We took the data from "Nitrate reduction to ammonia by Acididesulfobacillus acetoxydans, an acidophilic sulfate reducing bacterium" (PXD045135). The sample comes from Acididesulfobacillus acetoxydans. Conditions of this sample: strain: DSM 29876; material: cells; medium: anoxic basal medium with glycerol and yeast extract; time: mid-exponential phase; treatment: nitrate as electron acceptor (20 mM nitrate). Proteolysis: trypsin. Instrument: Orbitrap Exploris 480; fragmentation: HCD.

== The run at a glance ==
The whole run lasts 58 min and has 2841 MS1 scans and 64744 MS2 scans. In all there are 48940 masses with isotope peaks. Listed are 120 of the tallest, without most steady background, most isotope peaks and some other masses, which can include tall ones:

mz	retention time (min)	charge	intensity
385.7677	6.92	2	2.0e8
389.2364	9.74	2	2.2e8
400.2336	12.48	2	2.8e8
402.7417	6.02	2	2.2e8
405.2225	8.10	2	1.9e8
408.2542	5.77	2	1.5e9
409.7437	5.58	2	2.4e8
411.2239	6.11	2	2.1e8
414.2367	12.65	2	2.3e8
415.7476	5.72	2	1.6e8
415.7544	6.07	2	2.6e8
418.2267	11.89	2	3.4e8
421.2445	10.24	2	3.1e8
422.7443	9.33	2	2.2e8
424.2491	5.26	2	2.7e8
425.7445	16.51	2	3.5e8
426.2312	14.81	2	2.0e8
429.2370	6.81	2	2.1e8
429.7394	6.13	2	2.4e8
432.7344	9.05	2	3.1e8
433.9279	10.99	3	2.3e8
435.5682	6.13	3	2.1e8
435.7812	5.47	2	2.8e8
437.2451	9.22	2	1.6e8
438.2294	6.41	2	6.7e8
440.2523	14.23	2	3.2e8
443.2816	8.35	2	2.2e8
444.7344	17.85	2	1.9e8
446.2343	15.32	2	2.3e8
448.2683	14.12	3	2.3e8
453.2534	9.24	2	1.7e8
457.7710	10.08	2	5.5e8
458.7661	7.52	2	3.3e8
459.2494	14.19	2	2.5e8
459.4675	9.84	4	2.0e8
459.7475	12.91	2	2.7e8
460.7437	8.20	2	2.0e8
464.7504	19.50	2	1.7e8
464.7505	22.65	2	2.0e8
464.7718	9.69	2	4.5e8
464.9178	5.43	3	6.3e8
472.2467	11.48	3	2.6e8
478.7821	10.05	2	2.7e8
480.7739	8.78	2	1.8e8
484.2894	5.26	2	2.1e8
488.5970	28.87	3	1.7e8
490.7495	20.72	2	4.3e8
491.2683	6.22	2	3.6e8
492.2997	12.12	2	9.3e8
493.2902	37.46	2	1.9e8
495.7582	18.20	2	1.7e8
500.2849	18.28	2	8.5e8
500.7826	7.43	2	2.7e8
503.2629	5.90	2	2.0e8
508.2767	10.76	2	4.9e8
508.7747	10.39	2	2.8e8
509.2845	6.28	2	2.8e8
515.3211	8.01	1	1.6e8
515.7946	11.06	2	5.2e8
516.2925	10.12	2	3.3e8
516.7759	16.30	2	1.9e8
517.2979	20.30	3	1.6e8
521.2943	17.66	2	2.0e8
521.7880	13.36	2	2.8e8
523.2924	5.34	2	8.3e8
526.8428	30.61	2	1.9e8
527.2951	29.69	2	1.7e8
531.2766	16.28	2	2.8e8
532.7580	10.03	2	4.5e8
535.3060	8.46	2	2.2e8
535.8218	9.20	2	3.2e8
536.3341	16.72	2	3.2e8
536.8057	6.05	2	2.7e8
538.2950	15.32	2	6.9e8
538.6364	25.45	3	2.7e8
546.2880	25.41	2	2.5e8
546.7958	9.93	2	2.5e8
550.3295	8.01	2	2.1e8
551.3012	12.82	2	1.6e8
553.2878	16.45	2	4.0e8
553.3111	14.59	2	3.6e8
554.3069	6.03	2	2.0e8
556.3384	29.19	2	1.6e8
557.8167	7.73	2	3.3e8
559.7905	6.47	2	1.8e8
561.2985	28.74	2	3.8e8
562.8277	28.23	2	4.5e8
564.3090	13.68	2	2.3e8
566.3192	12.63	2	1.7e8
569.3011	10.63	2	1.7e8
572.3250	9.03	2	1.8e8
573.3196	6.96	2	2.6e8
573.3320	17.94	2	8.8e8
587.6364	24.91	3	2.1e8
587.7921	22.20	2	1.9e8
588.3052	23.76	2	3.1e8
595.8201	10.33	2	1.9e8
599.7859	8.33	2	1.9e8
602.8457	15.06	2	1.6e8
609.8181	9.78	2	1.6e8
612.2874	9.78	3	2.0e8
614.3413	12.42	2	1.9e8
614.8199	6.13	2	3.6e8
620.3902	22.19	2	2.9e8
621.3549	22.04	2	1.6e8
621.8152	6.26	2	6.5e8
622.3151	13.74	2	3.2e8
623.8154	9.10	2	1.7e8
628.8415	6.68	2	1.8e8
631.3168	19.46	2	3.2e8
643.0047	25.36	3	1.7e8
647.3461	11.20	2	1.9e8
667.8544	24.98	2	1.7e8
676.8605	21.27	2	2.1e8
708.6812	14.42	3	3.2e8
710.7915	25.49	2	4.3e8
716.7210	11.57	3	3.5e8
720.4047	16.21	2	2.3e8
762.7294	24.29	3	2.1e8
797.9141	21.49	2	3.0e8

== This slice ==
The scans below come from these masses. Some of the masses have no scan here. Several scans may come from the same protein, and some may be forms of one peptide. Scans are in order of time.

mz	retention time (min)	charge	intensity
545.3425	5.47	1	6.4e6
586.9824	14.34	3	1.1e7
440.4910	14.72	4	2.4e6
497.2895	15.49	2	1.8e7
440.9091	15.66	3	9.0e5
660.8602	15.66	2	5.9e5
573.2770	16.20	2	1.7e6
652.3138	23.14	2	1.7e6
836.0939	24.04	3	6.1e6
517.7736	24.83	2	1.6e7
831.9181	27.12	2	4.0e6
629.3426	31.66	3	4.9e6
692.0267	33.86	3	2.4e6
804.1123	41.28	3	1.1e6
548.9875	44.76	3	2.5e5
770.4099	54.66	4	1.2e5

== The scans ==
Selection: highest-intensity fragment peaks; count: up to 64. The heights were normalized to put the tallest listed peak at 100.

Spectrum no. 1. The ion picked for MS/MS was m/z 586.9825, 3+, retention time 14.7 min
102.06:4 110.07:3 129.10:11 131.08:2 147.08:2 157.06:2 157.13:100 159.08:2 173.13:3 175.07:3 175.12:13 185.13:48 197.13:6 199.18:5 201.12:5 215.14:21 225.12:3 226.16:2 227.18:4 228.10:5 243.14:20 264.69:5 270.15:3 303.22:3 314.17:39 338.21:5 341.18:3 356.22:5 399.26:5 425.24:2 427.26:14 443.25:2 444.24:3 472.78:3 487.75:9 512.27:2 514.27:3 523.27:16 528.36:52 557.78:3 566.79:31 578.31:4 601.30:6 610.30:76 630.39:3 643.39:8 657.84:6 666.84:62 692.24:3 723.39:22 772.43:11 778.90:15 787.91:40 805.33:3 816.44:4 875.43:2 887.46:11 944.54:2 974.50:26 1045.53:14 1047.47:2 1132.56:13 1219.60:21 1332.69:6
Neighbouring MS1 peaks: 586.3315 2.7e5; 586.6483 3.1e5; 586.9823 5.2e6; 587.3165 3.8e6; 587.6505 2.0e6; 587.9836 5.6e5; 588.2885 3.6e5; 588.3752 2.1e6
Assignment: AIEILSSASDEDPKKR, 99%
From: LexA repressor (lexA, A0A8S0WPI3)
Fragment matches:
175.12: y1
303.22: y2
528.36: y4
264.69: y4²⁺
643.39: y5
772.43: y6
887.46: y7
444.24: y7²⁺
974.50: y8
487.75: y8²⁺
1045.53: y9
523.27: y9²⁺
1132.56: y10
566.79: y10²⁺
1219.60: y11
610.30: y11²⁺
1332.69: y12
666.84: y12²⁺
723.39: y13²⁺
787.91: y14²⁺
185.13: b2
314.17: b3
427.26: b4
557.78: y10-H2O²⁺
601.30: y11-H2O²⁺
657.84: y12-H2O²⁺
778.90: y14-H2O²⁺
157.13: a2
399.26: a4
131.08: int(SA-CO)
147.08: int(SS-CO)
157.06: int(SS-H2O)
159.08: int(SA)
173.13: int(LS-CO)
175.07: int(SS)
199.18: int(IL-CO)
201.12: int(LS)
215.14: int(IE-CO)
225.12: int(IE-H2O)
226.16: int(PK)
227.18: int(IL)
243.14: int(IE)
341.18: int(DPK)
356.22: int(IEI)
443.25: int(EILS)
102.06: imm. E

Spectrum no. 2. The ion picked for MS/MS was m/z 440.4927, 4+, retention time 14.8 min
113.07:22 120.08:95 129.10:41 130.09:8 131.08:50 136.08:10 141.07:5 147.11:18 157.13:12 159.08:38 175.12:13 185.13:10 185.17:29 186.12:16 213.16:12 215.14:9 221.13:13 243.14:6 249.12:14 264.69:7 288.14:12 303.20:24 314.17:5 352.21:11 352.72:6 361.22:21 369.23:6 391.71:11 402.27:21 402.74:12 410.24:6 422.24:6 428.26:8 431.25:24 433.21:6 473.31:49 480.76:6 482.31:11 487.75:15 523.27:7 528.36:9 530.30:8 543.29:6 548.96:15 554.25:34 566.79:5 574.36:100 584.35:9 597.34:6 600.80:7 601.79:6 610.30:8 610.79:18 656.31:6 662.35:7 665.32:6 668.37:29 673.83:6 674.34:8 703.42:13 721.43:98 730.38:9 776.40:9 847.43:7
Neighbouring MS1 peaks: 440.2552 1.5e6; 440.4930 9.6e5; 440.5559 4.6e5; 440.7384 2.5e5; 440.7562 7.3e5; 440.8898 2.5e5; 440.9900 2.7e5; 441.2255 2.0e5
The same neutral mass as scan 1, at another charge and at about the same time. Shared peaks include that scan's b3, y1, y4, y4²⁺, y8²⁺, y9²⁺, y10²⁺ and y11²⁺.
Assignment: AIEILSSASDEDPKKR, 90%
From: LexA repressor (lexA, A0A8S0WPI3)
Fragment matches:
175.12: y1
528.36: y4
264.69: y4²⁺
487.75: y8²⁺
523.27: y9²⁺
566.79: y10²⁺
610.30: y11²⁺
185.13: b2
314.17: b3
601.79: y11-NH3²⁺
157.13: a2
Probably mixed in: GTFTAVGVK, 2+, precursor 440.25. Ions: y1 147.11, b2 159.08, y3 303.20, y4 402.27, y5 473.31, y6 574.36, y7 721.43

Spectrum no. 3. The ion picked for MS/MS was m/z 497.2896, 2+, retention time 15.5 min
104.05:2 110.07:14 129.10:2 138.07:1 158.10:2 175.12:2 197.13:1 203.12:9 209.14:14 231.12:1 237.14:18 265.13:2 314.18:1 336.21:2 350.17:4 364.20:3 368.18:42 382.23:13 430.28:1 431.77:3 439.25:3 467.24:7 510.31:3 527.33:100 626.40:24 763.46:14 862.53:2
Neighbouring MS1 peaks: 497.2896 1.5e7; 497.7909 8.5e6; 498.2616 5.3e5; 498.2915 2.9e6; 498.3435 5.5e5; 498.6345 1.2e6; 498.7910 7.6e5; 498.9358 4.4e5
Assignment: MVHVPVVGR, 99%
From: LexA repressor (lexA, A0A8S0WPI3)
Fragment matches:
175.12: y1
430.28: y4
527.33: y5
626.40: y6
763.46: y7
382.23: y7²⁺
862.53: y8
431.77: y8²⁺
231.12: b2
368.18: b3
467.24: b4
314.18: y3-NH3
510.31: y5-NH3
350.17: b3-H2O
203.12: a2
439.25: a4
197.13: int(VP)
209.14: int(VH-CO)
237.14: int(VH)
336.21: int(VHV)
104.05: imm. M
110.07: imm. H

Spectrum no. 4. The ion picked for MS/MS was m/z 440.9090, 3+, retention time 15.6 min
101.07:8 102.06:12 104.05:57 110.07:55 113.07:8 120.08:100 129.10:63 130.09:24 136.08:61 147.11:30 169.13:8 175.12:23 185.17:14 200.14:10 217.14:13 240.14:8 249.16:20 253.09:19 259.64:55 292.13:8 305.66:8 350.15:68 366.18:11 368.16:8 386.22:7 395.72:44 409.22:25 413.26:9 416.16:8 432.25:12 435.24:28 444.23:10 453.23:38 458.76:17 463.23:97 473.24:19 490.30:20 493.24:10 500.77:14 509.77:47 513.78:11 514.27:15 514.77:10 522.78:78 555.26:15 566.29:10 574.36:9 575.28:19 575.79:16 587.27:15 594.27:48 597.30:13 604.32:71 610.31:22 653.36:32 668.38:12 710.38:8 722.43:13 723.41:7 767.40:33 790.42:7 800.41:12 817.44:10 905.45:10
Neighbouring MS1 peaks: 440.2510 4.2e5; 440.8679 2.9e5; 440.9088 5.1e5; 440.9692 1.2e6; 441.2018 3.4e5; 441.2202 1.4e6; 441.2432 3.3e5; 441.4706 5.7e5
Assignment: LYQVPYRPER, 99%
From: Uncharacterized protein (DEACI_0220, A0A8S0W588)
Fragment matches:
175.12: y1
817.44: y6
409.22: y6²⁺
458.76: y7²⁺
522.78: y8²⁺
604.32: y9²⁺
800.41: y6-NH3
513.78: y8-H2O²⁺
514.27: y8-NH3²⁺
500.77: b8-NH3²⁺
249.16: a2
435.24: parent-NH3³⁺
101.07: imm. Q
102.06: imm. E
136.08: imm. Y
Probably mixed in: ETHLMMLDHYSQKK, 4+, precursor 440.97. Ions: y1 147.11, b3 368.16, y4 490.30, y5 653.36, y6 790.42, y7 905.45

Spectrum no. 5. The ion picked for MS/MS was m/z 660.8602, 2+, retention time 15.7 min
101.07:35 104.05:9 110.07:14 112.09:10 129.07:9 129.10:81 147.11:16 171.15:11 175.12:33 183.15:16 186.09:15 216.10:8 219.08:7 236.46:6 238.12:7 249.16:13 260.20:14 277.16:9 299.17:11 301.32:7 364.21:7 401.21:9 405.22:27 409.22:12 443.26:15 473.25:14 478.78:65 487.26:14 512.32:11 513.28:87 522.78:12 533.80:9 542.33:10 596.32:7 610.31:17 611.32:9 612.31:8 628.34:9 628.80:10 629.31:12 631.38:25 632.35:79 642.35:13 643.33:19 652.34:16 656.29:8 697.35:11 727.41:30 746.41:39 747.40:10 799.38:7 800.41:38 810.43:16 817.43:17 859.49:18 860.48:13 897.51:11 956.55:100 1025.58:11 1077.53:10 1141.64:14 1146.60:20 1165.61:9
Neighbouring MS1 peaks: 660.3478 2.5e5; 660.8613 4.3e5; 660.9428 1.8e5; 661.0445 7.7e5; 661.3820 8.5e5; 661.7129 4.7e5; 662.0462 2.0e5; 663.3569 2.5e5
Same neutral mass as scan 4, in a different charge state and at about the same time. The peaks in common include scan 4's y1, y6, y6²⁺ and y8²⁺.
Assignment: LYQVPYRPER, 95%
From: Uncharacterized protein (DEACI_0220, A0A8S0W588)
Fragment matches:
175.12: y1
401.21: y3
817.43: y6
409.22: y6²⁺
522.78: y8²⁺
277.16: b2
405.22: b3
1146.60: b9
800.41: y6-NH3
487.26: b4-NH3
249.16: a2
652.34: parent-NH3²⁺
101.07: imm. Q
112.09: imm. R-NH3

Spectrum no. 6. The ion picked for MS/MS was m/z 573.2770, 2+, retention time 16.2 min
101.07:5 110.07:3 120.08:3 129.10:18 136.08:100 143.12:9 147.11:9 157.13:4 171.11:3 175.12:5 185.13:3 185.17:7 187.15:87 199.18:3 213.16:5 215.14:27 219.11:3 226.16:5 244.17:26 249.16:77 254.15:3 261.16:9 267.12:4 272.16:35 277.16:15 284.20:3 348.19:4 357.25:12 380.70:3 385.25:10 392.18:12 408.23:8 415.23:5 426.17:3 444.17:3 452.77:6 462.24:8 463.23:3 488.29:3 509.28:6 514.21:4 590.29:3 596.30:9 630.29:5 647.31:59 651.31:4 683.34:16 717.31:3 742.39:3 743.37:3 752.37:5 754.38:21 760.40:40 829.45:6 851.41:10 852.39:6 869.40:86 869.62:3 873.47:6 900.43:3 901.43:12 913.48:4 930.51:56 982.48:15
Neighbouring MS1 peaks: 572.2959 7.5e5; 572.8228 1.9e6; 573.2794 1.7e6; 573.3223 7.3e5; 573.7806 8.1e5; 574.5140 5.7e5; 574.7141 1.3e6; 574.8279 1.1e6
Assignment: YLDASSTFNK, 90%
From: Family 1 extracellular solute-binding protein (DEACI_1562, A0A8S0W7L6)
Fragment matches:
147.11: y1
261.16: y2
408.23: y3
509.28: y4
596.30: y5
683.34: y6
754.38: y7
869.40: y8
982.48: y9
277.16: b2
392.18: b3
129.10: y1-H2O
249.16: a2
120.08: imm. F
136.08: imm. Y
Probably mixed in: TLGLIGQNGSGK, 2+, precursor 572.82. Ions: b2 215.14, b3 272.16, y4 348.19, b4 385.25, y6 590.29, y7 647.31, y8 760.40, y10 930.51

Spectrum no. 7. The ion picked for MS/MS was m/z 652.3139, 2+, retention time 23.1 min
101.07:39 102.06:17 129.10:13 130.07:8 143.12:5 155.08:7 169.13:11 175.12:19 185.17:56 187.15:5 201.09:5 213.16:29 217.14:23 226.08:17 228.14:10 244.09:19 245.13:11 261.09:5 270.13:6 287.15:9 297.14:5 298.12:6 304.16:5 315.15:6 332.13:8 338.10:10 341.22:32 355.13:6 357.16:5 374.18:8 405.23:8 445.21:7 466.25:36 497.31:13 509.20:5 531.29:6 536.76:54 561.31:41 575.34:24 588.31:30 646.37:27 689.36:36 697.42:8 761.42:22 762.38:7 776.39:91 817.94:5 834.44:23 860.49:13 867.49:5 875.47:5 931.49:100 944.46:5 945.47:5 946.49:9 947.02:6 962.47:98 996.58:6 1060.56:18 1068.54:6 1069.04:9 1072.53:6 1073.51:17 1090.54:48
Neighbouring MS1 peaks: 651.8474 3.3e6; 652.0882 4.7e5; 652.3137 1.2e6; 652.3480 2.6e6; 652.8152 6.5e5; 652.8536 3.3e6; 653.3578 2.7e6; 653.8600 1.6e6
Assignment: ENEPGMAGIVMR, 99%
From: Family 1 extracellular solute-binding protein (DEACI_1562, A0A8S0W7L6)
Fragment matches:
175.12: y1
405.23: y3
575.34: y5
646.37: y6
834.44: y8
931.49: y9
466.25: y9²⁺
244.09: b2
226.08: b2-H2O
355.13: b3-H2O
509.20: b5-H2O
102.06: a1
357.16: int(PGMA)
Probably mixed in: LVQWSTGNLER, 2+, precursor 651.85. Ions: b2 213.16, y2 304.16, b3 341.22, y4 531.29, y5 588.31, y6 689.36, y7 776.39, y8 962.47, y9 1090.54

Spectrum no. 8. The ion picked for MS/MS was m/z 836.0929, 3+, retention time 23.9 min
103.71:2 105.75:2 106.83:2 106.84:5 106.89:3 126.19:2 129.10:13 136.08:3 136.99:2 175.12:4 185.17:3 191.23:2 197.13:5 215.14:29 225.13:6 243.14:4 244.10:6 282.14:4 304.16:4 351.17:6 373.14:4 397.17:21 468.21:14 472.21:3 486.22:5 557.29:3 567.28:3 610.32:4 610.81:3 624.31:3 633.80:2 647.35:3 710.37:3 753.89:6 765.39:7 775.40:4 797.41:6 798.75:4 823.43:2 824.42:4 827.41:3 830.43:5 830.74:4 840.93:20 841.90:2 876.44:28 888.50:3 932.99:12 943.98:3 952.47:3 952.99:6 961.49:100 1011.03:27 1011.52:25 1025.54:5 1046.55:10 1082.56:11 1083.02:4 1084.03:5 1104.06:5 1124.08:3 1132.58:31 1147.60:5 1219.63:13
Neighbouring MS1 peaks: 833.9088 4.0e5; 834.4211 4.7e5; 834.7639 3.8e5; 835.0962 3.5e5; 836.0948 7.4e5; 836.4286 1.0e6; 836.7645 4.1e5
Assignment: EIGDAVGLASSSTVHGHLQTLEER, 99%
From: LexA repressor (lexA, A0A8S0WPI3)
Fragment matches:
175.12: y1
304.16: y2
647.35: y5
775.40: y6
888.50: y7
1025.54: y8
1082.56: y9
1219.63: y10
610.32: y10²⁺
710.37: y12²⁺
753.89: y13²⁺
797.41: y14²⁺
840.93: y15²⁺
876.44: y16²⁺
932.99: y17²⁺
961.49: y18²⁺
1011.03: y19²⁺
1046.55: y20²⁺
1104.06: y21²⁺
1132.58: y22²⁺
243.14: b2
486.22: b5
952.99: y18-NH3²⁺
1124.08: y22-NH3²⁺
225.13: b2-H2O
282.14: b3-H2O
397.17: b4-H2O
468.21: b5-H2O
567.28: b6-H2O
624.31: b7-H2O
215.14: a2
830.43: parent-NH3³⁺
244.10: int(GDA)

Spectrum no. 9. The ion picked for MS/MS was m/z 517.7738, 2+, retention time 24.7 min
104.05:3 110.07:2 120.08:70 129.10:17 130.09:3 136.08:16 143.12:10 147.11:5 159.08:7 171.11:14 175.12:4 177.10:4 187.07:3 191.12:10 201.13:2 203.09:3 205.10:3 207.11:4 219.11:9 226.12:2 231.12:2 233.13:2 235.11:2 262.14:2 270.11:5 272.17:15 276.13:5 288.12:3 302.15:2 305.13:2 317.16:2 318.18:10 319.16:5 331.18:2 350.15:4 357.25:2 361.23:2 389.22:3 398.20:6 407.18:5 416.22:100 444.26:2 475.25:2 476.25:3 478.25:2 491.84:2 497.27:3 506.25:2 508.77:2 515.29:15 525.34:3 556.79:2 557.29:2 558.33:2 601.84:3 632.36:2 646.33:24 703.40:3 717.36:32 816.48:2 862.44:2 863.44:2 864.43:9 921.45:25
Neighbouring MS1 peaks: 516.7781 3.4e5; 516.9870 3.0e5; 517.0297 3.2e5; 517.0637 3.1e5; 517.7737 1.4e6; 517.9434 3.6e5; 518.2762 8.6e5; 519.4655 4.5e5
Assignment: LGFAMVPGDK, 99%
From: Family 1 extracellular solute-binding protein (DEACI_1562, A0A8S0W7L6)
Fragment matches:
147.11: y1
262.14: y2
319.16: y3
416.22: y4
515.29: y5
646.33: y6
717.36: y7
864.43: y8
921.45: y9
171.11: b2
318.18: b3
389.22: b4
129.10: y1-H2O
130.09: y1-NH3
398.20: y4-H2O
497.27: y5-H2O
143.12: a2
361.23: a4
508.77: parent-H2O²⁺
177.10: int(GF-CO)
191.12: int(FA-CO)
203.09: int(AM)
205.10: int(GF)
219.11: int(FA)
231.12: int(MV)
270.11: int(PGD)
276.13: int(GFA)
302.15: int(AMV)
350.15: int(FAM)
407.18: int(GFAM)
104.05: imm. M
120.08: imm. F

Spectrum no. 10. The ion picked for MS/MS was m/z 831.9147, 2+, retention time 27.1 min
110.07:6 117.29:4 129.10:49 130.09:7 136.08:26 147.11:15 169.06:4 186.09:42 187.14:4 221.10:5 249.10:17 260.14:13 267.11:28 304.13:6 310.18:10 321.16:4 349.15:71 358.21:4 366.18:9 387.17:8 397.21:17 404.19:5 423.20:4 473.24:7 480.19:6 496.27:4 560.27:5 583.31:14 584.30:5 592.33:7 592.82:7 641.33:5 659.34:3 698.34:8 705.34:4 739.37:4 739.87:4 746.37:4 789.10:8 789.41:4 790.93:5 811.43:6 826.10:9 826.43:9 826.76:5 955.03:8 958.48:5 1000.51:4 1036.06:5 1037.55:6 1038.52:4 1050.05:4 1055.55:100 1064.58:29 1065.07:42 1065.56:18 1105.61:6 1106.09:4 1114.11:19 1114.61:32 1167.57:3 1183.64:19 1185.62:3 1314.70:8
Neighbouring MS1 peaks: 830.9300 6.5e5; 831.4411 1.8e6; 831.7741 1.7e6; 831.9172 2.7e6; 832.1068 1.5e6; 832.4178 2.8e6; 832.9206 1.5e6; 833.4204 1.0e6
Assignment: ANYMKPFIDSVSYK, 99%
From: Family 1 extracellular solute-binding protein (DEACI_1562, A0A8S0W7L6)
Fragment matches:
147.11: y1
310.18: y2
397.21: y3
496.27: y4
583.31: y5
698.34: y6
811.43: y7
958.48: y8
1055.55: y9
1183.64: y10
592.33: y10²⁺
1314.70: y11
739.37: y12²⁺
186.09: b2
349.15: b3
480.19: b4
705.34: b6
1167.57: b10
129.10: y1-H2O
130.09: y1-NH3
1038.52: y9-NH3
169.06: b2-NH3
321.16: a3
260.14: int(MK)
358.21: int(PFI)
473.24: int(PFID)
560.27: int(PFIDS)
659.34: int(PFIDSV)
136.08: imm. Y
739.87: y12²⁺ iso1

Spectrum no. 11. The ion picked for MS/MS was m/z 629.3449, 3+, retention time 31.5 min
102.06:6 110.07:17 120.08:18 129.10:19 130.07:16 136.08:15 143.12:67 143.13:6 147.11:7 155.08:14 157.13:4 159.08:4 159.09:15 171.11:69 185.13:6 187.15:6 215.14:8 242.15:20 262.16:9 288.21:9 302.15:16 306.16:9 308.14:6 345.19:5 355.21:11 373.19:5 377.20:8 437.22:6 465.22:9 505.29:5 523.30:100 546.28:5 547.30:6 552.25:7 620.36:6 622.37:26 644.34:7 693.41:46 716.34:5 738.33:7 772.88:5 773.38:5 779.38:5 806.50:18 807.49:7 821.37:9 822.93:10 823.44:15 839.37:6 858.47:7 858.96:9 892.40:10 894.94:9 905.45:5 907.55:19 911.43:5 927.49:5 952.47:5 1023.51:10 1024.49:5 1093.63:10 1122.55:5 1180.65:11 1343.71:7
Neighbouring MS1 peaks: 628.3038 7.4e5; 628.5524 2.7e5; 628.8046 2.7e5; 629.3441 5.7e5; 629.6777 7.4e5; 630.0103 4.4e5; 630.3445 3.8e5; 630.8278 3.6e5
Assignment: AVAPGFYSWTLAVPAHAK, 99%
From: Family 1 extracellular solute-binding protein (DEACI_1562, A0A8S0W7L6)
Fragment matches:
147.11: y1
355.21: y3
523.30: y5
262.16: y5²⁺
622.37: y6
693.41: y7
806.50: y8
907.55: y9
1093.63: y10
1180.65: y11
1343.71: y12
822.93: y15²⁺
858.47: y16²⁺
171.11: b2
242.15: b3
129.10: y1-H2O
143.12: a2
155.08: int(PG)
157.13: int(LA-CO)
185.13: int(LA)
187.15: int(TL-CO)
215.14: int(TL)
302.15: int(PGF)
306.16: int(PAH)
373.19: int(APGF)
377.20: int(PAHA)
465.22: int(PGFY)
552.25: int(PGFYS)
738.33: int(PGFYSW)
110.07: imm. H
120.08: imm. F
136.08: imm. Y
159.09: imm. W
823.44: y15²⁺ iso1
858.96: y16²⁺ iso1

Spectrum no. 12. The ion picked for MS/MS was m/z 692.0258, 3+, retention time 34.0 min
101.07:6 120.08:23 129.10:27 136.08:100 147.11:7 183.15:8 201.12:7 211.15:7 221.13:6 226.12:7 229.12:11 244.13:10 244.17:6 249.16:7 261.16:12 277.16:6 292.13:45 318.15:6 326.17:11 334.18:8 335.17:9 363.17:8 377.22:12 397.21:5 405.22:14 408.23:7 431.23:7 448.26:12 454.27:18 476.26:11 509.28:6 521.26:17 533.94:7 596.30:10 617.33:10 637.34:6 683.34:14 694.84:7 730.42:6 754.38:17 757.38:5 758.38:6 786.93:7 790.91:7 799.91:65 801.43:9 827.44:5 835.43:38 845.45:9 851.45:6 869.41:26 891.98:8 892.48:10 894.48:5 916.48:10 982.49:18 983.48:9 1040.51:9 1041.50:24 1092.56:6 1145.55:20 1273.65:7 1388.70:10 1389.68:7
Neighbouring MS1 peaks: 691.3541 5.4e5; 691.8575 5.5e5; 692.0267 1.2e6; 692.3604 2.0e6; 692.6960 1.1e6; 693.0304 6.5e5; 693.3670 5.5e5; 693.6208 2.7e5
Relative to scan 6, the neutral mass is about 928.52 Da heavier. The peaks in common include scan 6's y2, y3, y4, y5, y6, y7, y8 and y9.
Assignment: AGYLAPLDKYLDASSTFNK, 99%
From: Family 1 extracellular solute-binding protein (DEACI_1562, A0A8S0W7L6)
Fragment matches:
147.11: y1
261.16: y2
408.23: y3
509.28: y4
596.30: y5
683.34: y6
754.38: y7
869.41: y8
982.49: y9
1145.55: y10
1273.65: y11
694.84: y12²⁺
799.91: y14²⁺
835.43: y15²⁺
891.98: y16²⁺
292.13: b3
405.22: b4
476.26: b5
801.43: b8
129.10: y1-H2O
244.13: y2-NH3
790.91: y14-H2O²⁺
101.07: a2
377.22: a4
448.26: a5
183.15: int(PL-CO)
201.12: int(LD-CO)
211.15: int(PL)
229.12: int(LD)
249.16: int(YL-CO)
277.16: int(YL)
326.17: int(PLD)
334.18: int(GYL)
363.17: int(TFN)
397.21: int(APLD)
454.27: int(PLDK)
617.33: int(PLDKY)
730.42: int(PLDKYL)
120.08: imm. F
136.08: imm. Y
892.48: y16²⁺ iso1

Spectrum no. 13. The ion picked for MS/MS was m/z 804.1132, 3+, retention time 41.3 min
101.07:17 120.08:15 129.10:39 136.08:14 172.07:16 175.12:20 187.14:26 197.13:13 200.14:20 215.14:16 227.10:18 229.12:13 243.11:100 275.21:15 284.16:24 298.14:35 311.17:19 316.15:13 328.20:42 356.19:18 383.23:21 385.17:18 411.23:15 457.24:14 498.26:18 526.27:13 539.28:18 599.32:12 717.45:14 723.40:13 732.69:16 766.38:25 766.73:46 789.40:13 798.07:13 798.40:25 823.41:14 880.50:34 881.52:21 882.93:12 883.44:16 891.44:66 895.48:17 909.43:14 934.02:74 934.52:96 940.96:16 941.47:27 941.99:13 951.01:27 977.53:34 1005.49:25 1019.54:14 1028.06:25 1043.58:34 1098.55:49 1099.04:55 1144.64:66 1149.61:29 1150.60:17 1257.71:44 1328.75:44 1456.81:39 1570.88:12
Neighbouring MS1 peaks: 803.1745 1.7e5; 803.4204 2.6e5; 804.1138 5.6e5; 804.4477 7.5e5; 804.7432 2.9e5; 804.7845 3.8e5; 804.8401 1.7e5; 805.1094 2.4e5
Assignment: AGNLTSPEAIQALTYYTDILKK, 90%
From: Family 1 extracellular solute-binding protein (DEACI_1562, A0A8S0W7L6)
Fragment matches:
275.21: y2
717.45: y6
880.50: y7
1043.58: y8
1144.64: y9
1257.71: y10
1328.75: y11
1456.81: y12
934.02: y16²⁺
977.53: y17²⁺
1028.06: y18²⁺
723.40: y19³⁺
243.11: b3
356.19: b4
457.24: b5
129.10: y1-H2O
1019.54: y18-NH3²⁺
526.27: b6-H2O
823.41: b9-H2O
101.07: a2
328.20: a4
298.14: int(PEA)
385.17: int(SPEA)
411.23: int(PEAI)
539.28: int(PEAIQ)
136.08: imm. Y
934.52: y16²⁺ iso1

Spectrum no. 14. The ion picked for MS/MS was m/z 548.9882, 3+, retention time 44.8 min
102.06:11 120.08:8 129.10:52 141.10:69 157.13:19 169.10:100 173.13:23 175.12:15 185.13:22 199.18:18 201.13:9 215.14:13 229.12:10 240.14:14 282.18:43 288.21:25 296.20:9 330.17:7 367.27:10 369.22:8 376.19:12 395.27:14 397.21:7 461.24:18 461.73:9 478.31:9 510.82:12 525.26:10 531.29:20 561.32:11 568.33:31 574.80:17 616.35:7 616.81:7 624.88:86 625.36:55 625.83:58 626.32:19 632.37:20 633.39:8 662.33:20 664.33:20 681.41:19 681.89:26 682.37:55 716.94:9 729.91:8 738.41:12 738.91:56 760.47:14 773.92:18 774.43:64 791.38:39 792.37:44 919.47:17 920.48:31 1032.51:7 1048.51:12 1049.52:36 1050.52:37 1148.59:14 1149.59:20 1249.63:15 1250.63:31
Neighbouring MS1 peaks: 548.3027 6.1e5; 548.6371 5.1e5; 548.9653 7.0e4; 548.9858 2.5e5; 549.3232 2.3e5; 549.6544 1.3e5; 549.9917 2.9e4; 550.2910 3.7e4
Assignment: (pyro)-QTAILDFIKSEIRK, 90%
From: LexA repressor (lexA, A0A8S0WPI3)
Fragment matches:
632.37: y5
760.47: y6
510.82: y8²⁺
568.33: y9²⁺
624.88: y10²⁺
681.41: y11²⁺
716.94: y12²⁺
397.21: b4
129.10: y1-H2O
616.35: y10-NH3²⁺
102.06: imm. E
120.08: imm. F

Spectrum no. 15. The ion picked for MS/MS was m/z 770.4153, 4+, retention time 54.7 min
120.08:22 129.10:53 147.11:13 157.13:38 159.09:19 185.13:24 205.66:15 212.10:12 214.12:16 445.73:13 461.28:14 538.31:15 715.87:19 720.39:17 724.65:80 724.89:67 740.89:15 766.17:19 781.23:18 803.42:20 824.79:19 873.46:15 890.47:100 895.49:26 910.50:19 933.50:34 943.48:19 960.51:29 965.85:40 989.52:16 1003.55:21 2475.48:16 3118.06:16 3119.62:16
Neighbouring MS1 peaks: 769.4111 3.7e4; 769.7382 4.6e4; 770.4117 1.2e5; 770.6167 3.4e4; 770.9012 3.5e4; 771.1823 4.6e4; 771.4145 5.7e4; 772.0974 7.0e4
Assignment: no confident match

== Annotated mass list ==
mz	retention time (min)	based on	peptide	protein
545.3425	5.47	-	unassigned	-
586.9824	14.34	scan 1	AIEILSSASDEDPKKR	lexA
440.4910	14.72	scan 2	AIEILSSASDEDPKKR	lexA
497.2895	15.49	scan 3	MVHVPVVGR	lexA
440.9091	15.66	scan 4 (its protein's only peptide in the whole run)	LYQVPYRPER	Uncharacterized protein (A0A8S0W588) (rests on one peptide)
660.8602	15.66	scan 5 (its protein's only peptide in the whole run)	LYQVPYRPER	Uncharacterized protein (A0A8S0W588) (rests on one peptide)
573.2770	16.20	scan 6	YLDASSTFNK	Family 1 extracellular solute-binding protein (A0A8S0W7L6)
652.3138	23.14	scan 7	ENEPGMAGIVMR	Family 1 extracellular solute-binding protein (A0A8S0W7L6)
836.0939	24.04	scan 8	EIGDAVGLASSSTVHGHLQTLEER	lexA
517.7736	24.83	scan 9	LGFAMVPGDK	Family 1 extracellular solute-binding protein (A0A8S0W7L6)
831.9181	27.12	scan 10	ANYMKPFIDSVSYK	Family 1 extracellular solute-binding protein (A0A8S0W7L6)
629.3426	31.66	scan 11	AVAPGFYSWTLAVPAHAK	Family 1 extracellular solute-binding protein (A0A8S0W7L6)
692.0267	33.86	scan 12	AGYLAPLDKYLDASSTFNK	Family 1 extracellular solute-binding protein (A0A8S0W7L6)
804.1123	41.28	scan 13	AGNLTSPEAIQALTYYTDILKK	Family 1 extracellular solute-binding protein (A0A8S0W7L6)
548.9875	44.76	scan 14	(pyro)-QTAILDFIKSEIRK	lexA
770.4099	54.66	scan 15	unassigned	-

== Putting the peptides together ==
- Scans 1, 2, 3, 8 and 14: 4 peptides of LexA repressor (lexA, A0A8S0WPI3). These scans cover residues 9-22, 31-54 and 66-90 of its 205 residues.
- Scans 6, 7, 9, 10, 11, 12 and 13: 7 peptides of Family 1 extracellular solute-binding protein (DEACI_1562, A0A8S0W7L6). These scans cover residues 115-147, 192-203, 233-254 and 302-329 of its 435 residues.